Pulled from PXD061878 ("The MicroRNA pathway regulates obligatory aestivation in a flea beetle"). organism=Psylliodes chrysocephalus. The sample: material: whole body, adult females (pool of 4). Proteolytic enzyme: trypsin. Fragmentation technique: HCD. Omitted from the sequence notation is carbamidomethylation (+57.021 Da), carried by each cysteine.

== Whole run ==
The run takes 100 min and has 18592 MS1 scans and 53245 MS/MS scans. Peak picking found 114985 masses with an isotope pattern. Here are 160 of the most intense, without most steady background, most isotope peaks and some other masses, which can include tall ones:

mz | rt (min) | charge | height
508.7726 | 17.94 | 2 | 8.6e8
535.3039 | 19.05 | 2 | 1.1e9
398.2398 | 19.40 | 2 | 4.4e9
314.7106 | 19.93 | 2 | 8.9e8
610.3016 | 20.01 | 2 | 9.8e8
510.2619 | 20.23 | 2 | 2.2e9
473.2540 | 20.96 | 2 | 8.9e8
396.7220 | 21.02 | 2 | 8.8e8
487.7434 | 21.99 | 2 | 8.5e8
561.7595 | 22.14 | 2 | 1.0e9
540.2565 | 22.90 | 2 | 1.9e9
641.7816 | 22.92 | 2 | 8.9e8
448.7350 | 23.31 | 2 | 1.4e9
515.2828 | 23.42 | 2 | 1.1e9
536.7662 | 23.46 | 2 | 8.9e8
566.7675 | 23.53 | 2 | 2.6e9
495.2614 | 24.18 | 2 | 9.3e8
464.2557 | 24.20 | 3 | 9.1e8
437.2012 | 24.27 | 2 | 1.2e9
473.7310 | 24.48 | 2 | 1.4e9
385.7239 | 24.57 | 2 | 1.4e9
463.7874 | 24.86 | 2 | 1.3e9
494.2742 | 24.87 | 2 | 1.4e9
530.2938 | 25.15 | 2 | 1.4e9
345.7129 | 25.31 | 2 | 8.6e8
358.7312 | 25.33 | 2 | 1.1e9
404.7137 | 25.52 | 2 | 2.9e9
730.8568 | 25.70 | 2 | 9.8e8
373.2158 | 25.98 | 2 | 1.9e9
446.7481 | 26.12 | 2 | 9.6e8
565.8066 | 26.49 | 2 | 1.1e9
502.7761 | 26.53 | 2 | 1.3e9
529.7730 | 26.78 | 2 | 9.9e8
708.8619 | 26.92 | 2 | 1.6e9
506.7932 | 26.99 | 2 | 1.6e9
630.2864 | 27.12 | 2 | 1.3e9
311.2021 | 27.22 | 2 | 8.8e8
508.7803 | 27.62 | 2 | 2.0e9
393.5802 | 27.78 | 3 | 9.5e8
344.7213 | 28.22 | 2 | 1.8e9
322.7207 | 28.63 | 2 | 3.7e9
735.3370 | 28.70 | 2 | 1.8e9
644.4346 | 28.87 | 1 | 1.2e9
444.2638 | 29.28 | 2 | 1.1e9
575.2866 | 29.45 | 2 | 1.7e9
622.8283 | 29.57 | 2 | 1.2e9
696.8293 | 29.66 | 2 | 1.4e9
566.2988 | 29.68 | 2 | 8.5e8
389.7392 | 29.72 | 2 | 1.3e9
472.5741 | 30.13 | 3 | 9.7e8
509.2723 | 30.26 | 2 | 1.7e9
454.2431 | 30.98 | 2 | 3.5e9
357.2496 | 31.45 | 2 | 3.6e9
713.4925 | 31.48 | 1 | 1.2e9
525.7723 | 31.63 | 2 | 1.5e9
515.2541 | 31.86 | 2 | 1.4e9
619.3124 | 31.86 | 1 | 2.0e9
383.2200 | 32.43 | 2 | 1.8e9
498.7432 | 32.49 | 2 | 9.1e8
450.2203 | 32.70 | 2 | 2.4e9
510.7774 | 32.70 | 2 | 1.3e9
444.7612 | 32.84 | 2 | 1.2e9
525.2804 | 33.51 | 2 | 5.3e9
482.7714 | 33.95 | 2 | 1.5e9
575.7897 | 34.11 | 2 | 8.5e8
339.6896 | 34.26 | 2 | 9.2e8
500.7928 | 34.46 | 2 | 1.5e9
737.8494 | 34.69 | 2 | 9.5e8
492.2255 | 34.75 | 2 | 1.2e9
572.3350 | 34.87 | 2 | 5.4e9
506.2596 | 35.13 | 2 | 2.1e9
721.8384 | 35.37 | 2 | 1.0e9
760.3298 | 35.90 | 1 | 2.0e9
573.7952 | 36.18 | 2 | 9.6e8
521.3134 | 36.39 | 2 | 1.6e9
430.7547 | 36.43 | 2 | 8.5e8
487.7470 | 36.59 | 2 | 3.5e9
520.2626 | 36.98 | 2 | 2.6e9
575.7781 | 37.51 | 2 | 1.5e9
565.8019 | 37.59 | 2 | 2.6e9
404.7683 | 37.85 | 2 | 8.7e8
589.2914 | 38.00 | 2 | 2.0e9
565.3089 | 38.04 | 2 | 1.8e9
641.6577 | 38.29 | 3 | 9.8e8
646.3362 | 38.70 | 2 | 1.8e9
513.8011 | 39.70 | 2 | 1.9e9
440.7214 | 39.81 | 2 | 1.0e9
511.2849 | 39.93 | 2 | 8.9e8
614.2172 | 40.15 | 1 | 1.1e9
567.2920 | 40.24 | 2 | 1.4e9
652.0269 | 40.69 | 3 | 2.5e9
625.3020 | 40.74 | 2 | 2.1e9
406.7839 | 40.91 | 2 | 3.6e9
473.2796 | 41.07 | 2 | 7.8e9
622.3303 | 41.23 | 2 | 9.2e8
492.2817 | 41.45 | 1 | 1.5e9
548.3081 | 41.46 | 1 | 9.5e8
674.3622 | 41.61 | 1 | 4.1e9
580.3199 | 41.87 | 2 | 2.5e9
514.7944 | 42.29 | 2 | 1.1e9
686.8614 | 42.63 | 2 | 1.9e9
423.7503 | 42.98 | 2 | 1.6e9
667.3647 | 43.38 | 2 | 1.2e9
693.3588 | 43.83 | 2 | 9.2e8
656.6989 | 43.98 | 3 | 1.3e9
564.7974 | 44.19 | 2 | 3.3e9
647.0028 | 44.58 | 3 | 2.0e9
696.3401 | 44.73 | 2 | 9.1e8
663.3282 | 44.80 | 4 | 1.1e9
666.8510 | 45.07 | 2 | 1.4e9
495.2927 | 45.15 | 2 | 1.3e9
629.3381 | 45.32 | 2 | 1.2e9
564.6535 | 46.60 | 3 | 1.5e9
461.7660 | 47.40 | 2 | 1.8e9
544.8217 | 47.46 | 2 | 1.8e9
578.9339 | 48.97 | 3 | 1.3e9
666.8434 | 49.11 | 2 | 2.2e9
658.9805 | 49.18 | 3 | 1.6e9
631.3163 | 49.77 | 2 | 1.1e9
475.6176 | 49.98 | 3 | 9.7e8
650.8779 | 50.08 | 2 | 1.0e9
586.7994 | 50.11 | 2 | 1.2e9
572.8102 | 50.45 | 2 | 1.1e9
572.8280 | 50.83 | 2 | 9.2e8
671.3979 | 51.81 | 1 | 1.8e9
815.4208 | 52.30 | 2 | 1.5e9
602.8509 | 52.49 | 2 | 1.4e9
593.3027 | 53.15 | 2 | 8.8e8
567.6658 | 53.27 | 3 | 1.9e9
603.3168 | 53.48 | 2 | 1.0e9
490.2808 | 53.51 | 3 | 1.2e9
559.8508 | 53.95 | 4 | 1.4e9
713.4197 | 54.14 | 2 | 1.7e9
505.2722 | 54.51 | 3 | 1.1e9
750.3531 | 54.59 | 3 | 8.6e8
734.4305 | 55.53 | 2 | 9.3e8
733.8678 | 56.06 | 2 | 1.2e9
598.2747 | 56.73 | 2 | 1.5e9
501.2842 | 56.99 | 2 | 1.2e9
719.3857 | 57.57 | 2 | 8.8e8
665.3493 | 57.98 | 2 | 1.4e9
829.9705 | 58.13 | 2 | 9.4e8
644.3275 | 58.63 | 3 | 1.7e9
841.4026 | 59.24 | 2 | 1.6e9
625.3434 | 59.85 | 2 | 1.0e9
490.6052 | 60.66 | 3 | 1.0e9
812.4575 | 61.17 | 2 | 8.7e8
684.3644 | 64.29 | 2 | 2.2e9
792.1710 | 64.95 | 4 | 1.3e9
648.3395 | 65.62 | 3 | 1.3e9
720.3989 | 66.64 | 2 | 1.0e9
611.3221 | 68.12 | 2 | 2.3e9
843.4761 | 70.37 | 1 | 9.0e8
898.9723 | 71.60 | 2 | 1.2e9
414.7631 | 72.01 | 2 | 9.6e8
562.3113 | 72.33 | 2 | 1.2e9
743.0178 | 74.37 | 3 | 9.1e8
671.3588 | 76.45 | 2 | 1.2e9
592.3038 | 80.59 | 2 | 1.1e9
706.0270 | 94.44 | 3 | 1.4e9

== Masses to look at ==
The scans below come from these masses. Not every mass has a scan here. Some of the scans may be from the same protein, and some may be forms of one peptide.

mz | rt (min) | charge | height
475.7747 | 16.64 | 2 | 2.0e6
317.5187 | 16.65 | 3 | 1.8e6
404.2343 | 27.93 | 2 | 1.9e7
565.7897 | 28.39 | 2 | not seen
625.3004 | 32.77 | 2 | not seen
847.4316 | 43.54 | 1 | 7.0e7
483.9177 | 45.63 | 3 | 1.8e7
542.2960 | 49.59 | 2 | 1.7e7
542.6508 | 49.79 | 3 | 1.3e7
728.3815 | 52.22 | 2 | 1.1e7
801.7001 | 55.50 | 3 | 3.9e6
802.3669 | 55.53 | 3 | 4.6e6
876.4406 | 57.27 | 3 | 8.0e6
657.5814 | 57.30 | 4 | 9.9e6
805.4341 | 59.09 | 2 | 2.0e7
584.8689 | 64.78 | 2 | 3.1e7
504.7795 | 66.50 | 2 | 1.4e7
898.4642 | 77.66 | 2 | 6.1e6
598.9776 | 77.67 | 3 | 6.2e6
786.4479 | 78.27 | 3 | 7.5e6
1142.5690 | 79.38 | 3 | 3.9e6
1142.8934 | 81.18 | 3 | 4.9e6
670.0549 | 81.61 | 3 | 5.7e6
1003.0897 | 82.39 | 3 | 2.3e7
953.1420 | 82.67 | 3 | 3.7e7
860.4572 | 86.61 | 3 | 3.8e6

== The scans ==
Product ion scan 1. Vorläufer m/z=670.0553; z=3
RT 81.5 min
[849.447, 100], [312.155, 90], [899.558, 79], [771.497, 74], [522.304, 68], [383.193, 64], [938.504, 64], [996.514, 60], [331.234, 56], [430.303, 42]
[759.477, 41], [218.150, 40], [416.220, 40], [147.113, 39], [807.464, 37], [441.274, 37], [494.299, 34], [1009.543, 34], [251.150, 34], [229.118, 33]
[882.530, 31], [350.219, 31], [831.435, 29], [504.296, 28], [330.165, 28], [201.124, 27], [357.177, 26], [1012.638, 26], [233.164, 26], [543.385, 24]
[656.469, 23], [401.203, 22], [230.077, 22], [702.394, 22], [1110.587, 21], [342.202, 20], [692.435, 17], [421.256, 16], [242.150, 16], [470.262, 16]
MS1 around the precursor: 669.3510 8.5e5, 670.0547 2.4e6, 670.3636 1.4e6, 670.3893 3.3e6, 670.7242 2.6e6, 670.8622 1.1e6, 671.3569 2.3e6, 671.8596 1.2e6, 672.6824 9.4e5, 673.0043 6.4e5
Proposed sequence: LHVATPTEFLQDLIVIAK
Estimated confidence: firm, 99%
Source protein: Vitellogenin domain-containing protein (PSYICH_LOCUS4632, A0A9P0G871)
What each peak is:
147.113,y1
218.150,y2
331.234,y3
430.303,y4
543.385,y5
656.469,y6
771.497,y7
899.558,y8
1012.638,y9
251.150,b2
350.219,b3
421.256,b4
522.304,b5
849.447,b8
996.514,b9
201.124,y2-17
882.530,y8-17
441.274,y8-18^2+
504.296,b5-18
702.394,b7-18
831.435,b8-18
416.220,b8-18^2+
229.118,int DL
242.150,int LQ
342.202,int DLI
357.177,int LQD
470.262,int LQDL

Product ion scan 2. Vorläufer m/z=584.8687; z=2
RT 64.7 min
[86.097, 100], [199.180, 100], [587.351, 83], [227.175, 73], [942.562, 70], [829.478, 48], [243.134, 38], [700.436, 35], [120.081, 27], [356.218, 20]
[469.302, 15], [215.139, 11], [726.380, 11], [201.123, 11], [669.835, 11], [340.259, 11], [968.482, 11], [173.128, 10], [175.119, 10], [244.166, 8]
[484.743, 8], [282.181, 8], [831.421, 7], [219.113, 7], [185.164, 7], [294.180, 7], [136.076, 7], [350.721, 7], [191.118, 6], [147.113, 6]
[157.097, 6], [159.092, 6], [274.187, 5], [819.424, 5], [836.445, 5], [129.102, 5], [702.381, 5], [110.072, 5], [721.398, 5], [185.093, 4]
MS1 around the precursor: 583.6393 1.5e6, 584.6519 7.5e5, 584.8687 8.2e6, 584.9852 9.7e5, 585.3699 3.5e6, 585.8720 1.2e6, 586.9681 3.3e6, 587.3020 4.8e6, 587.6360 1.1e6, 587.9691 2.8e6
Proposed sequence: LIIELPLTTR
Estimated confidence: firm, 99%
Source protein: Vitellogenin domain-containing protein (PSYICH_LOCUS4632, A0A9P0G871)
What each peak is:
175.119,y1
587.351,y5
294.180,y5^2+
700.436,y6
350.721,y6^2+
829.478,y7
942.562,y8
227.175,b2
340.259,b3
469.302,b4
199.180,a2
215.139,int LT
243.134,int IE
356.218,int IIE
86.097,imm L/I

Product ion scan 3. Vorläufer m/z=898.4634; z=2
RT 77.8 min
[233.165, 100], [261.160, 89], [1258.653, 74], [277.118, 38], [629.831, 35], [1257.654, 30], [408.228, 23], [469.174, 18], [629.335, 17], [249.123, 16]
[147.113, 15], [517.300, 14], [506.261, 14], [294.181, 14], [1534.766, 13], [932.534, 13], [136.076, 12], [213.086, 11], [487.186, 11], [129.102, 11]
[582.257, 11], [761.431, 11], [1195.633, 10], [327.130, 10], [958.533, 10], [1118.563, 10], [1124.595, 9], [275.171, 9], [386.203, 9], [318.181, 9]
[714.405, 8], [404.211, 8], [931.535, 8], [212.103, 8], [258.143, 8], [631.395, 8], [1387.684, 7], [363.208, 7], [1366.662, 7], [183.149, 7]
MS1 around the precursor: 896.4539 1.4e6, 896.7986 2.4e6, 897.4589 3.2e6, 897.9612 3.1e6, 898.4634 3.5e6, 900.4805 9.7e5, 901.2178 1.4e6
Proposed sequence: FIFEPNDGLMLLEQK picked at isotope +2
Estimated confidence: fair, 65%
Next best: FIFEPN[Deamidated]DGLMLLEQK picked at isotope +1 [speculative, 30%]
A deamidated peptide is hard to tell from a heavier isotope of the unmodified one.
Source protein: Vitellogenin domain-containing protein (PSYICH_LOCUS4632, A0A9P0G871)
What each peak is (first sequence):
147.113,y1
275.171,y2
404.211,y3
517.300,y4
761.431,y6
931.535,y8
1257.654,y11
629.335,y11^2+
261.160,b2
408.228,b3
129.102,y1-18
258.143,y2-17
386.203,y3-18
233.165,a2
212.103,int PN
249.123,int FE-28
277.118,int FE
327.130,int PND
629.831,y11^2+ iso1
932.534,y8 iso1
1258.653,y11 iso1

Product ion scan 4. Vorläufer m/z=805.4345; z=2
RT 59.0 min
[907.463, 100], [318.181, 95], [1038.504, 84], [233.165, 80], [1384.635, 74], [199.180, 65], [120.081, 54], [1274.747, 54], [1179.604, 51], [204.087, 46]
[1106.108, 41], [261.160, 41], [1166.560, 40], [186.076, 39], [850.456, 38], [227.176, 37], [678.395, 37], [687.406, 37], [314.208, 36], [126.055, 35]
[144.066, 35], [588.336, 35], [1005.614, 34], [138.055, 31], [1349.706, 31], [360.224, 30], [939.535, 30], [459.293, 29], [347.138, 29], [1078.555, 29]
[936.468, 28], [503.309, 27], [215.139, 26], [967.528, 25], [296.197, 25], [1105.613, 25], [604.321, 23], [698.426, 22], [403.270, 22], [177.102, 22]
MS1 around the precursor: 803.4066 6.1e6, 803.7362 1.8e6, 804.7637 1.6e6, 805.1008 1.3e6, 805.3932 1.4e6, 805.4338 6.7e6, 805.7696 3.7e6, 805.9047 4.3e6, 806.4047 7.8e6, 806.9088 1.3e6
Proposed sequence: LFGLTNNYVEVNVK
Estimated confidence: firm, 99%
Source protein: Vitellogenin domain-containing protein (PSYICH_LOCUS4632, A0A9P0G871)
What each peak is:
360.224,y3
459.293,y4
588.336,y5
687.406,y6
1078.555,y9
1179.604,y10
1349.706,y12
261.160,b2
318.181,b3
233.165,a2
120.081,imm F
Probably co-isolated: IISMQMGGDLGAVYR, 2+, precursor 805.91. Ions: b2 227.176, b3 314.208, y6 678.395, y9 907.463, y10 1038.504, y11 1166.560, y13 1384.635

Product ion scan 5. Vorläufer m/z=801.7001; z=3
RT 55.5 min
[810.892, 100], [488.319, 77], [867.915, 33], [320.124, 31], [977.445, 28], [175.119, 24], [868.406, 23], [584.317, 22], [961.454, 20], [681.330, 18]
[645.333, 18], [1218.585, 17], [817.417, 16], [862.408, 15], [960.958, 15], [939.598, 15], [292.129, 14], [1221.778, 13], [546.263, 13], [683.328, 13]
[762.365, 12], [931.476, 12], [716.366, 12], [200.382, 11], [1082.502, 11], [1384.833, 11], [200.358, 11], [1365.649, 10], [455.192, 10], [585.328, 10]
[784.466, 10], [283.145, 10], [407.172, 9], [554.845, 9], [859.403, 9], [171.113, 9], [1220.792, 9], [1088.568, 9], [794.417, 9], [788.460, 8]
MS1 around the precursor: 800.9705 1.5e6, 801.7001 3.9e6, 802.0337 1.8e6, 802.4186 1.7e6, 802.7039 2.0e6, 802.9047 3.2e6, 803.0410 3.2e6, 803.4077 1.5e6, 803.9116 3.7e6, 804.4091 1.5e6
Proposed sequence: GDFYWNPSAFGTEHITNYQR
Estimated confidence: firm, 99%
Source protein: Vitellogenin domain-containing protein (PSYICH_LOCUS4632, A0A9P0G871)
What each peak is:
175.119,y1
681.330,y5
794.417,y6
931.476,y7
1218.585,y10
1365.649,y11
683.328,y11^2+
762.365,y13^2+
810.892,y14^2+
867.915,y15^2+
960.958,y16^2+
320.124,b3
859.403,y15-17^2+
292.129,a3
961.454,y16^2+ iso1

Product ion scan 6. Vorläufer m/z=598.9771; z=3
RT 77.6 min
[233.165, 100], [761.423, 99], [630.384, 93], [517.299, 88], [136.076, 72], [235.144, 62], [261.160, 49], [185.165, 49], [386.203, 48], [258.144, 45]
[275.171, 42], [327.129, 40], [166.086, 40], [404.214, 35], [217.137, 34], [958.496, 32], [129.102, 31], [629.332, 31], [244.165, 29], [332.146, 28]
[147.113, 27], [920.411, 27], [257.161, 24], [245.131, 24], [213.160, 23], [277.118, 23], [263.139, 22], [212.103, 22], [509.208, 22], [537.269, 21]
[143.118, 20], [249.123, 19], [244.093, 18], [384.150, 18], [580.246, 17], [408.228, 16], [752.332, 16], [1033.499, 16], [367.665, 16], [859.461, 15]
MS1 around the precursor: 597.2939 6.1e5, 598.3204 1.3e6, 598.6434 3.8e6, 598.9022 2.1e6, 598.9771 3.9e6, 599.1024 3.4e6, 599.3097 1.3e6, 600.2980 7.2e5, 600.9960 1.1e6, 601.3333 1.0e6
Proposed sequence: FIFEPNDGLMLLEQK picked at isotope +1
Estimated confidence: firm, 99%
Source protein: Vitellogenin domain-containing protein (PSYICH_LOCUS4632, A0A9P0G871)
What each peak is:
147.113,y1
275.171,y2
404.214,y3
517.299,y4
630.384,y5
761.423,y6
629.332,y11^2+
261.160,b2
408.228,b3
537.269,b4
920.411,b8
1033.499,b9
129.102,y1-18
257.161,y2-18
258.144,y2-17
386.203,y3-18
233.165,a2
212.103,int PN
217.137,int LM-28
245.131,int LM
249.123,int FE-28
277.118,int FE
327.129,int PND
384.150,int PNDG

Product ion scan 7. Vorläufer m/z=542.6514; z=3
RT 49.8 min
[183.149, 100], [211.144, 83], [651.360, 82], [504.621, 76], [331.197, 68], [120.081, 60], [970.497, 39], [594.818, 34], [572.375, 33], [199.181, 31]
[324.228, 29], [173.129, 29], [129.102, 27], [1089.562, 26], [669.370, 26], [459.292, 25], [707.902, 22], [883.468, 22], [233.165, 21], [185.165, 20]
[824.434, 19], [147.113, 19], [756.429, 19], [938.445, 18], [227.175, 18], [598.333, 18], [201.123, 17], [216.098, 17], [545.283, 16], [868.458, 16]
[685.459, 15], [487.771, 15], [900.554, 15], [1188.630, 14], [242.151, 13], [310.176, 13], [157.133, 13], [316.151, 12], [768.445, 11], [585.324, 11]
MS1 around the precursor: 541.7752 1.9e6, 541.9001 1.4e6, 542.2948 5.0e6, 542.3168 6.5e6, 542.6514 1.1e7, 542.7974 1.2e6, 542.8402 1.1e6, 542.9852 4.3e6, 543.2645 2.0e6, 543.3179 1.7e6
Proposed sequence: IPIIVDCEILKPSK picked at isotope +1
Estimated confidence: firm, 99%
Source protein: Vitellogenin domain-containing protein (PSYICH_LOCUS4632, A0A9P0G871)
What each peak is:
147.113,y1
331.197,y3
459.292,y4
572.375,y5
685.459,y6
487.771,y8^2+
1089.562,y9
545.283,y9^2+
1188.630,y10
594.818,y10^2+
651.360,y11^2+
707.902,y12^2+
756.429,y13^2+
504.621,y13^3+
211.144,b2
324.228,b3
129.102,y1-18
183.149,a2
199.181,int II-28
227.175,int II

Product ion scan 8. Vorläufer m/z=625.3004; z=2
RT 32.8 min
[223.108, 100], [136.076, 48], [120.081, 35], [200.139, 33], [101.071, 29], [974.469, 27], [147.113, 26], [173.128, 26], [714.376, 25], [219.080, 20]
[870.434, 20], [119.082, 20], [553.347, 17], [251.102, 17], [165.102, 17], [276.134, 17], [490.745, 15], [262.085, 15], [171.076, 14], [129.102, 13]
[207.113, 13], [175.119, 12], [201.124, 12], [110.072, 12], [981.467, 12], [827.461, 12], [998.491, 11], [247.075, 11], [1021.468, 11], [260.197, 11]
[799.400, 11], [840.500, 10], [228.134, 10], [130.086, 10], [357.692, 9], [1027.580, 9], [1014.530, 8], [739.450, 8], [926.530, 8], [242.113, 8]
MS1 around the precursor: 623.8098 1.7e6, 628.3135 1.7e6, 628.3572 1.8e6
Proposed sequence: SYQANDFYIK picked at isotope +1
Estimated confidence: firm, 99%
Source protein: Vitellogenin domain-containing protein (PSYICH_LOCUS4632, A0A9P0G871)
What each peak is:
147.113,y1
260.197,y2
799.400,y6
870.434,y7
998.491,y8
251.102,b2
129.102,y1-18
130.086,y1-17
981.467,y8-17
490.745,y8-18^2+
223.108,a2
101.071,imm Q
120.081,imm F
136.076,imm Y

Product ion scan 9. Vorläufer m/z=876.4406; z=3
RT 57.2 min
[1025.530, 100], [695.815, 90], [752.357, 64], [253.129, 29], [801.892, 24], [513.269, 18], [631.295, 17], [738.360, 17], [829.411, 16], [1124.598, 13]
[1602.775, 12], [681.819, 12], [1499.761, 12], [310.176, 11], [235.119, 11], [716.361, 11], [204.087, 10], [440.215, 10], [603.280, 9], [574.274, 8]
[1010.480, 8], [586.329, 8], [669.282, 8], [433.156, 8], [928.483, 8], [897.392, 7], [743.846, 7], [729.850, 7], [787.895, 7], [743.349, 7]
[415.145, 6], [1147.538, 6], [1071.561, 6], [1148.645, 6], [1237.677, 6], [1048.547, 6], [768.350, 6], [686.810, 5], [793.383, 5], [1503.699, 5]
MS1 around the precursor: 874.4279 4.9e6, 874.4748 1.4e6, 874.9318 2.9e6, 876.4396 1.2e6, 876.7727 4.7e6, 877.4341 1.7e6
Proposed sequence: DTDTVHVELHNELVPVGADYIYK
Estimated confidence: firm, 99%
Source protein: Vitellogenin domain-containing protein (PSYICH_LOCUS4632, A0A9P0G871)
What each peak is:
310.176,y2
586.329,y4
829.411,y7
928.483,y8
1025.530,y9
513.269,y9^2+
1124.598,y10
1237.677,y11
1048.547,y18^2+
433.156,b4
669.282,b6
768.350,b7
897.392,b8
1010.480,b9
1147.538,b10
574.274,b10^2+
631.295,b11^2+
695.815,b12^2+
1503.699,b13
752.357,b13^2+
1602.775,b14
801.892,b14^2+
415.145,b4-18
686.810,b12-18^2+
743.349,b13-18^2+
743.846,b13-17^2+
793.383,b14-17^2+
440.215,int YIY
603.280,int PVGADY

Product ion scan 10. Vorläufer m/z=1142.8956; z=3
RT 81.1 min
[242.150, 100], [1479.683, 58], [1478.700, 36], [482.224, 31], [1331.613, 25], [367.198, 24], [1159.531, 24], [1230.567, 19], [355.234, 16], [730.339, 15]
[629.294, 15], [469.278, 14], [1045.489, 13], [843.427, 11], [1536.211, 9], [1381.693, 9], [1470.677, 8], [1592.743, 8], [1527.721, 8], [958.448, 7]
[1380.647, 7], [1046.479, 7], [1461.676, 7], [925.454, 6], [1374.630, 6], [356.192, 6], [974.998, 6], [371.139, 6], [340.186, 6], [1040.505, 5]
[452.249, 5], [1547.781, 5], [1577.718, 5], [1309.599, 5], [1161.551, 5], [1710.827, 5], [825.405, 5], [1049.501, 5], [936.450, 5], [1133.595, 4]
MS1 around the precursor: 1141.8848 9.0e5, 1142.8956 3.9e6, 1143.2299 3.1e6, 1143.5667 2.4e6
Proposed sequence: LQINPIEAMVHSSLSNNVFTANSDLTFN[Deamidated]GYK picked at isotope +1
Estimated confidence: good, 90%
Source protein: Vitellogenin domain-containing protein (PSYICH_LOCUS4632, A0A9P0G871)
What each peak is:
367.198,y3
482.224,y4
629.294,y5
730.339,y6
843.427,y7
958.448,y8
1045.489,y9
1159.531,y10
1230.567,y11
1331.613,y12
1478.700,y13
1309.599,y24^2+
1536.211,y28^2+
1592.743,y29^2+
242.150,b2
355.234,b3
469.278,b4
825.405,y7-18
1461.676,y13-17
1470.677,y27-17^2+
1527.721,y28-17^2+
452.249,b4-17
340.186,int PIE
356.192,int QIN

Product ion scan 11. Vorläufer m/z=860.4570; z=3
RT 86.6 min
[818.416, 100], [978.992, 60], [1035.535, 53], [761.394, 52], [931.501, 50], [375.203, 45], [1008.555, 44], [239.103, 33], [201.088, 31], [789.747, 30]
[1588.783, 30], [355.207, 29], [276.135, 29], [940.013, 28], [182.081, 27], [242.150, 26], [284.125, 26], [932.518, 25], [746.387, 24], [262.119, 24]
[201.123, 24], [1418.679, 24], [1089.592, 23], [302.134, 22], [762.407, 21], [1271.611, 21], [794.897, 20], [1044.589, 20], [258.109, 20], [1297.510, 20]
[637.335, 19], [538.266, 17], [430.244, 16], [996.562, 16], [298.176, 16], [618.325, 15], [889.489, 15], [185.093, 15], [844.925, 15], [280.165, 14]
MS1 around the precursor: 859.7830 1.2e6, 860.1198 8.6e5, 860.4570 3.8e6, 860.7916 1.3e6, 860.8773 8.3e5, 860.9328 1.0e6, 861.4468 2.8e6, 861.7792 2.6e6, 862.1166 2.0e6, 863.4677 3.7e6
Proposed sequence: AETVDAITGIWVDAKPFLTDFLR picked at isotope +1
Estimated confidence: good, 90%
Source protein: Vitellogenin domain-containing protein (PSYICH_LOCUS4632, A0A9P0G871)
What each peak is:
1008.555,y8
889.489,y15^2+
940.013,y16^2+
996.562,y17^2+
1089.592,y19^2+
201.088,b2
302.134,b3
931.501,y16-17^2+
284.125,b3-18

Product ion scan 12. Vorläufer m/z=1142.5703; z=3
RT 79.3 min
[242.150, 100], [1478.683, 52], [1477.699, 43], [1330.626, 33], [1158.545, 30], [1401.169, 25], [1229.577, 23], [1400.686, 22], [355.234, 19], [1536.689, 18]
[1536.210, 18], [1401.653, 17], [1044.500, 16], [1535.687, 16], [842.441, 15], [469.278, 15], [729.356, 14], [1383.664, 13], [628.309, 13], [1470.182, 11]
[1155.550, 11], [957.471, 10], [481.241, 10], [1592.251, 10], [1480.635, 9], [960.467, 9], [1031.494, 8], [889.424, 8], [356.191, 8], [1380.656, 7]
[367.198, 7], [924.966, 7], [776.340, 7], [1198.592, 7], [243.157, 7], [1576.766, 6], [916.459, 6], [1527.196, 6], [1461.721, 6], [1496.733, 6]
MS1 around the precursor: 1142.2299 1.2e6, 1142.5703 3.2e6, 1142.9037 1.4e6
Proposed sequence: LQINPIEAMVHSSLSNNVFTANSDLTFNGYK picked at isotope +1
Estimated confidence: firm, 98%
Source protein: Vitellogenin domain-containing protein (PSYICH_LOCUS4632, A0A9P0G871)
What each peak is:
367.198,y3
481.241,y4
628.309,y5
729.356,y6
842.441,y7
957.471,y8
1044.500,y9
1158.545,y10
1229.577,y11
1330.626,y12
1477.699,y13
1576.766,y14
242.150,b2
355.234,b3
469.278,b4
924.966,b17^2+
916.459,b17-17^2+
356.191,int QIN

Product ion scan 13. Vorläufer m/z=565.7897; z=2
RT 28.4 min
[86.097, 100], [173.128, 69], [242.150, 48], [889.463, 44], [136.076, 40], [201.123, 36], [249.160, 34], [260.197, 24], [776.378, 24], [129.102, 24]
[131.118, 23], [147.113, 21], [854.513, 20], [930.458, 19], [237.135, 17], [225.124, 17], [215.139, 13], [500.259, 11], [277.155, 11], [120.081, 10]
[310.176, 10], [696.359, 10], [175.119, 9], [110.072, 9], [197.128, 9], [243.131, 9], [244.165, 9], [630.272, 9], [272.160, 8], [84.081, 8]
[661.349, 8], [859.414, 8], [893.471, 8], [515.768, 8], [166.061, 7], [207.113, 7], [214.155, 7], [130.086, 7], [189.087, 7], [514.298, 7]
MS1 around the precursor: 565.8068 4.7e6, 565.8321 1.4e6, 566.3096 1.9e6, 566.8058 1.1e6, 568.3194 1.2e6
Proposed sequence: SIAYATVDYK
Estimated confidence: firm, 99%
Source protein: Vitellogenin domain-containing protein (PSYICH_LOCUS4632, A0A9P0G871)
What each peak is:
147.113,y1
310.176,y2
696.359,y6
859.414,y7
930.458,y8
201.123,b2
272.160,b3
129.102,y1-18
130.086,y1-17
173.128,a2
244.165,a3
84.081,imm K-17
86.097,imm L/I
136.076,imm Y

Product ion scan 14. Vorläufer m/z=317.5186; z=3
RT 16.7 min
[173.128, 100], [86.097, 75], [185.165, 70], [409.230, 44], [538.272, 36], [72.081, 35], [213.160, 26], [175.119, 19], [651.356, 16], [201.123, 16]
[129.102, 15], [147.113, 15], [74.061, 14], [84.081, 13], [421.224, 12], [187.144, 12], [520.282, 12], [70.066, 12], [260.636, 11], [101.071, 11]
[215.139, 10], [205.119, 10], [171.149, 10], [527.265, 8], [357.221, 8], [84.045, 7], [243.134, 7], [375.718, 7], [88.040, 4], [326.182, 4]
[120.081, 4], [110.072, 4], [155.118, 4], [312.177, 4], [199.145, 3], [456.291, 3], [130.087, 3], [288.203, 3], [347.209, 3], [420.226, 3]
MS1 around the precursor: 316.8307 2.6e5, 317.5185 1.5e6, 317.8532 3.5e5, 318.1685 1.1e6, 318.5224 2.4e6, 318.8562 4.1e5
Proposed sequence: TVVIEPHR
Estimated confidence: firm, 99%
Source protein: rRNA 2'-O-methyltransferase fibrillarin (PSYICH_LOCUS13095, A0A9P0D6I9)
What each peak is:
175.119,y1
312.177,y2
409.230,y3
205.119,y3^2+
538.272,y4
651.356,y5
326.182,y5^2+
375.718,y6^2+
201.123,b2
260.636,y4-18^2+
74.061,a1
173.128,a2
171.149,int VV-28
185.165,int VI-28
199.145,int VV
213.160,int VI
215.139,int IE-28
243.134,int IE
70.066,imm P
72.081,imm V
84.045,imm E-18
86.097,imm L/I
110.072,imm H

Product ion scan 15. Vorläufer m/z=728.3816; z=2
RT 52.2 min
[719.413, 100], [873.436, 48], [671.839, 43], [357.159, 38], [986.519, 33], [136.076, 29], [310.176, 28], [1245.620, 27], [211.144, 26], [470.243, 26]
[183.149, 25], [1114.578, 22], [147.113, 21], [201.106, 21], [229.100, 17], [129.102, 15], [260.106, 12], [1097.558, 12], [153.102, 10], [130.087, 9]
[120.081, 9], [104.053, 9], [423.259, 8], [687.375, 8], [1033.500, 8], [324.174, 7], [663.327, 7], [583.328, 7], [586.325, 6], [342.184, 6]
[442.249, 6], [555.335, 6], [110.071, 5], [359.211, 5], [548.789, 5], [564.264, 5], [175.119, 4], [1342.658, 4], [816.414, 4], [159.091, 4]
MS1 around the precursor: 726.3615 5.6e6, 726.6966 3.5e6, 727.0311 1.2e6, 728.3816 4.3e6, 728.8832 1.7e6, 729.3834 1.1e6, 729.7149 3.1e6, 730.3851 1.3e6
Proposed sequence: LPMQIGETYLYK
Estimated confidence: firm, 99%
Source protein: Vitellogenin domain-containing protein (PSYICH_LOCUS4632, A0A9P0G871)
What each peak is:
147.113,y1
310.176,y2
423.259,y3
586.325,y4
687.375,y5
816.414,y6
873.436,y7
986.519,y8
1114.578,y9
1245.620,y10
671.839,y11^2+
211.144,b2
342.184,b3
470.243,b4
583.328,b5
1033.500,b9
129.102,y1-18
130.087,y1-17
1097.558,y9-17
548.789,y9-18^2+
663.327,y11-17^2+
324.174,b3-18
183.149,a2
442.249,a4
555.335,a5
201.106,int PM-28
229.100,int PM
260.106,int MQ
357.159,int PMQ
104.053,imm M
136.076,imm Y

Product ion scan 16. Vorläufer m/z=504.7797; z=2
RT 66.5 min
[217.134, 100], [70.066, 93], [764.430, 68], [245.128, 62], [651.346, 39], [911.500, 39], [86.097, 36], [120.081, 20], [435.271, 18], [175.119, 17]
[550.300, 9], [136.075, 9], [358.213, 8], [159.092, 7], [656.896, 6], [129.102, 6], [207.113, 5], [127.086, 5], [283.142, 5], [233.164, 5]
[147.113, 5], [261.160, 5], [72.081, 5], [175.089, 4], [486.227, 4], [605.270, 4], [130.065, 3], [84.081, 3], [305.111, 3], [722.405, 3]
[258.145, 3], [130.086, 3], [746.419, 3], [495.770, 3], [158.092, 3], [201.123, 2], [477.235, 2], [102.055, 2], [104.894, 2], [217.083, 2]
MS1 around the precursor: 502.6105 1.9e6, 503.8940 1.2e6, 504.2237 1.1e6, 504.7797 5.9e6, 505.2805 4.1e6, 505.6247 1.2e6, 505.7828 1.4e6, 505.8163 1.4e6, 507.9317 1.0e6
Proposed sequence: PFLTDFLR
Estimated confidence: firm, 99%
Source protein: Vitellogenin domain-containing protein (PSYICH_LOCUS4632, A0A9P0G871)
What each peak is:
175.119,y1
435.271,y3
550.300,y4
651.346,y5
764.430,y6
911.500,y7
245.128,b2
358.213,b3
158.092,y1-17
746.419,y6-18
217.134,a2
495.770,precursor-18^2+
217.083,int TD
233.164,int FL-28
261.160,int FL
477.235,int FLTD
70.066,imm P
86.097,imm L/I
120.081,imm F

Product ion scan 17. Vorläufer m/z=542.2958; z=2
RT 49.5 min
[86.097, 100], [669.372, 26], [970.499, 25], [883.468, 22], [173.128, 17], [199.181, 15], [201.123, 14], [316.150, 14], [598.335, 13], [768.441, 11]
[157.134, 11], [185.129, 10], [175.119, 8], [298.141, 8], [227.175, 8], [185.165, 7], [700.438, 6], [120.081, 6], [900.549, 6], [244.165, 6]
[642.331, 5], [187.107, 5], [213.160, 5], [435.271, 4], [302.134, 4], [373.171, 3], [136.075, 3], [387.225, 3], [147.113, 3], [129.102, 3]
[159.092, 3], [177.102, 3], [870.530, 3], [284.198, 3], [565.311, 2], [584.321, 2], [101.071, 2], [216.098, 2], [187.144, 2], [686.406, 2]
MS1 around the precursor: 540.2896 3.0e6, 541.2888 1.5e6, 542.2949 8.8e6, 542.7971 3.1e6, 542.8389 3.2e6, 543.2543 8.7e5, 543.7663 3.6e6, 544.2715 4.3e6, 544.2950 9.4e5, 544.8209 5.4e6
Proposed sequence: ISDVAYFLR
Estimated confidence: firm, 99%
Source protein: Vitellogenin domain-containing protein (PSYICH_LOCUS4632, A0A9P0G871)
What each peak is:
175.119,y1
435.271,y3
598.335,y4
669.372,y5
768.441,y6
883.468,y7
970.499,y8
201.123,b2
316.150,b3
298.141,b3-18
173.128,a2
302.134,int SDV
373.171,int SDVA
86.097,imm L/I
120.081,imm F
136.075,imm Y

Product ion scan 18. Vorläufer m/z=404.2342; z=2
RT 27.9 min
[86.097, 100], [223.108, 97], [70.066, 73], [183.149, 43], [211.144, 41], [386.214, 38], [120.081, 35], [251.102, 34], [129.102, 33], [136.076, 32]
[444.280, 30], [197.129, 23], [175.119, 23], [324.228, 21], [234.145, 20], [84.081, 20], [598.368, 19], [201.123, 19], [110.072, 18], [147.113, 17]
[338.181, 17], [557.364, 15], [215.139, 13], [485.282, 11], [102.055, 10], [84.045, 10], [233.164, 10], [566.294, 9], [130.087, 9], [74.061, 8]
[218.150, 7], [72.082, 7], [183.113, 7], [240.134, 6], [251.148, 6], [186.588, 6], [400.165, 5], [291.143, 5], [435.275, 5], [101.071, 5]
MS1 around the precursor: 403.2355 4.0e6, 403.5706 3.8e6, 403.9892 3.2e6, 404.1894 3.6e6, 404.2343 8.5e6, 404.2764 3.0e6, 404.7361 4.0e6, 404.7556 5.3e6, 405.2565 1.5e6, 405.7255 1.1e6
Proposed sequence: SYLPLSK
Estimated confidence: good, 90%
Source protein: Vitellogenin domain-containing protein (PSYICH_LOCUS4632, A0A9P0G871)
What each peak is:
147.113,y1
234.145,y2
444.280,y4
557.364,y5
251.102,b2
129.102,y1-18
130.087,y1-17
223.108,a2
183.113,int LS-18
183.149,int LP-28
201.123,int LS
211.144,int LP
324.228,int LPL
70.066,imm P
84.081,imm K-17
86.097,imm L/I
136.076,imm Y

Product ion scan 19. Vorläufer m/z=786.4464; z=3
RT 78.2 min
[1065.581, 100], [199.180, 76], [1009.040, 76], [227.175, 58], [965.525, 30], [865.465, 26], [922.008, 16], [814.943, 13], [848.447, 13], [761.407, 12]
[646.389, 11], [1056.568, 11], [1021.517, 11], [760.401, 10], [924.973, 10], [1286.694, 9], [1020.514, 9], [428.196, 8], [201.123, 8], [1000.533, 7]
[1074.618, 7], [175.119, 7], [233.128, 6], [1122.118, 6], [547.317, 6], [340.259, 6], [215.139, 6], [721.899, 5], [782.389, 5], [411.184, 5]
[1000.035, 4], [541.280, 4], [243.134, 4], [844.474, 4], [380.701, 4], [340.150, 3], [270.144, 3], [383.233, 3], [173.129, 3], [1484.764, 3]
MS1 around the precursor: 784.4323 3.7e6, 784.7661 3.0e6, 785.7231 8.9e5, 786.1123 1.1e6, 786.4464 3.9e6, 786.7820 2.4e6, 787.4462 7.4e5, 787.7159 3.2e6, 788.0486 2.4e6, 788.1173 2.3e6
Proposed sequence: LIISSLTWRPDLISDVTTGLR picked at isotope +1
Estimated confidence: firm, 99%
Source protein: Vitellogenin domain-containing protein (PSYICH_LOCUS4632, A0A9P0G871)
What each peak is:
175.119,y1
547.317,y5
646.389,y6
848.447,y8
1074.618,y10
1286.694,y12
721.899,y13^2+
814.943,y14^2+
865.465,y15^2+
922.008,y16^2+
965.525,y17^2+
1009.040,y18^2+
1065.581,y19^2+
1122.118,y20^2+
227.175,b2
340.259,b3
1000.035,y18-18^2+
1000.533,y18-17^2+
1056.568,y19-18^2+
199.180,a2
173.129,int IS-28
201.123,int IS
215.139,int LT

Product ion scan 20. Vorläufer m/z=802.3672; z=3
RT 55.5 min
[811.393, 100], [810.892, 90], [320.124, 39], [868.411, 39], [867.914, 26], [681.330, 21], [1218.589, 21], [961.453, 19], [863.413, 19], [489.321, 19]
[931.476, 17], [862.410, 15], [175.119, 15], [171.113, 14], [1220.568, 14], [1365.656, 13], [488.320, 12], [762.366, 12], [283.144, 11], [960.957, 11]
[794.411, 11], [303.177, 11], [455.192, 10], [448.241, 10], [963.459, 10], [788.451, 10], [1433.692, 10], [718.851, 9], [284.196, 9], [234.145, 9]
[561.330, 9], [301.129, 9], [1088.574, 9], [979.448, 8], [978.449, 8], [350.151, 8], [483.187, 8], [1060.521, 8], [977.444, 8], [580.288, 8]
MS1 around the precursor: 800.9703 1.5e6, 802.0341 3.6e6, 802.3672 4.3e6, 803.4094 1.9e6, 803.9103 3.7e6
Proposed sequence: GDFYWNPSAFGTEHITNYQR picked at isotope +2
Estimated confidence: firm, 99%
Source protein: Vitellogenin domain-containing protein (PSYICH_LOCUS4632, A0A9P0G871)
What each peak is:
175.119,y1
303.177,y2
580.288,y4
681.330,y5
794.411,y6
931.476,y7
1060.521,y8
1218.589,y10
1365.656,y11
718.851,y12^2+
762.366,y13^2+
810.892,y14^2+
867.914,y15^2+
960.957,y16^2+
320.124,b3
483.187,b4
455.192,a4
301.129,int WN
350.151,int YW
811.393,y14^2+ iso1
868.411,y15^2+ iso1
961.453,y16^2+ iso1

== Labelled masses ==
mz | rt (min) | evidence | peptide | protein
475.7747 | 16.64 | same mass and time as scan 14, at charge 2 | TVVIEPHR | rRNA 2'-O-methyltransferase fibrillarin (A0A9P0D6I9)
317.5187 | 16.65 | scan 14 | TVVIEPHR | rRNA 2'-O-methyltransferase fibrillarin (A0A9P0D6I9)
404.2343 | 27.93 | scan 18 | SYLPLSK | Vitellogenin domain-containing protein (A0A9P0G871)
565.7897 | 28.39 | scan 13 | SIAYATVDYK | Vitellogenin domain-containing protein (A0A9P0G871)
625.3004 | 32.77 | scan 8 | SYQANDFYIK picked at isotope +1 | Vitellogenin domain-containing protein (A0A9P0G871)
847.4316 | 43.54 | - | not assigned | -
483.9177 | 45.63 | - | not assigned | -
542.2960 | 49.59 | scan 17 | ISDVAYFLR | Vitellogenin domain-containing protein (A0A9P0G871)
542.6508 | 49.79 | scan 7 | IPIIVDCEILKPSK picked at isotope +1 | Vitellogenin domain-containing protein (A0A9P0G871)
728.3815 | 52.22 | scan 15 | LPMQIGETYLYK | Vitellogenin domain-containing protein (A0A9P0G871)
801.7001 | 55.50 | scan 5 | GDFYWNPSAFGTEHITNYQR | Vitellogenin domain-containing protein (A0A9P0G871)
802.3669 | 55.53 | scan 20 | GDFYWNPSAFGTEHITNYQR picked at isotope +2 | Vitellogenin domain-containing protein (A0A9P0G871)
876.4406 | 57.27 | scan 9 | DTDTVHVELHNELVPVGADYIYK | Vitellogenin domain-containing protein (A0A9P0G871)
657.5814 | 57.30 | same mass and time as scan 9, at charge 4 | DTDTVHVELHNELVPVGADYIYK | Vitellogenin domain-containing protein (A0A9P0G871)
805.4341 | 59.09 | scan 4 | LFGLTNNYVEVNVK | Vitellogenin domain-containing protein (A0A9P0G871)
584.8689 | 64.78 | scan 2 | LIIELPLTTR | Vitellogenin domain-containing protein (A0A9P0G871)
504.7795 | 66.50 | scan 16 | PFLTDFLR | Vitellogenin domain-containing protein (A0A9P0G871)
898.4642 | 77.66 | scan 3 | FIFEPNDGLMLLEQK picked at isotope +2 (uncertain) | Vitellogenin domain-containing protein (A0A9P0G871)
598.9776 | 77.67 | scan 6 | FIFEPNDGLMLLEQK picked at isotope +1 | Vitellogenin domain-containing protein (A0A9P0G871)
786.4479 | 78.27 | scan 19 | LIISSLTWRPDLISDVTTGLR picked at isotope +1 | Vitellogenin domain-containing protein (A0A9P0G871)
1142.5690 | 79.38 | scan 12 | LQINPIEAMVHSSLSNNVFTANSDLTFNGYK picked at isotope +1 | Vitellogenin domain-containing protein (A0A9P0G871)
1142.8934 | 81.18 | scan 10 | LQINPIEAMVHSSLSNNVFTANSDLTFN[Deamidated]GYK picked at isotope +1 | Vitellogenin domain-containing protein (A0A9P0G871)
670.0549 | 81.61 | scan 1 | LHVATPTEFLQDLIVIAK | Vitellogenin domain-containing protein (A0A9P0G871)
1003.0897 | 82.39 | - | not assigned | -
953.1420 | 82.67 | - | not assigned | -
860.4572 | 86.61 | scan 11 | AETVDAITGIWVDAKPFLTDFLR picked at isotope +1 | Vitellogenin domain-containing protein (A0A9P0G871)

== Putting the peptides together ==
- Scans 1, 2, 3, 4, 5, 6, 7, 8, 9, 10, 11, 12, 13, 15, 16, 17, 18, 19 and 20: 16 peptides of Vitellogenin domain-containing protein (PSYICH_LOCUS4632, A0A9P0G871). These scans cover residues 1807-1824, 2141-2154, 2212-2256, 2615-2624, 2694-2703, 2748-2770, 3005-3031, 3135-3143, 3149-3169, 3192-3214, 3236-3245, 3536-3550 and 3689-3700 of its 4177 residues.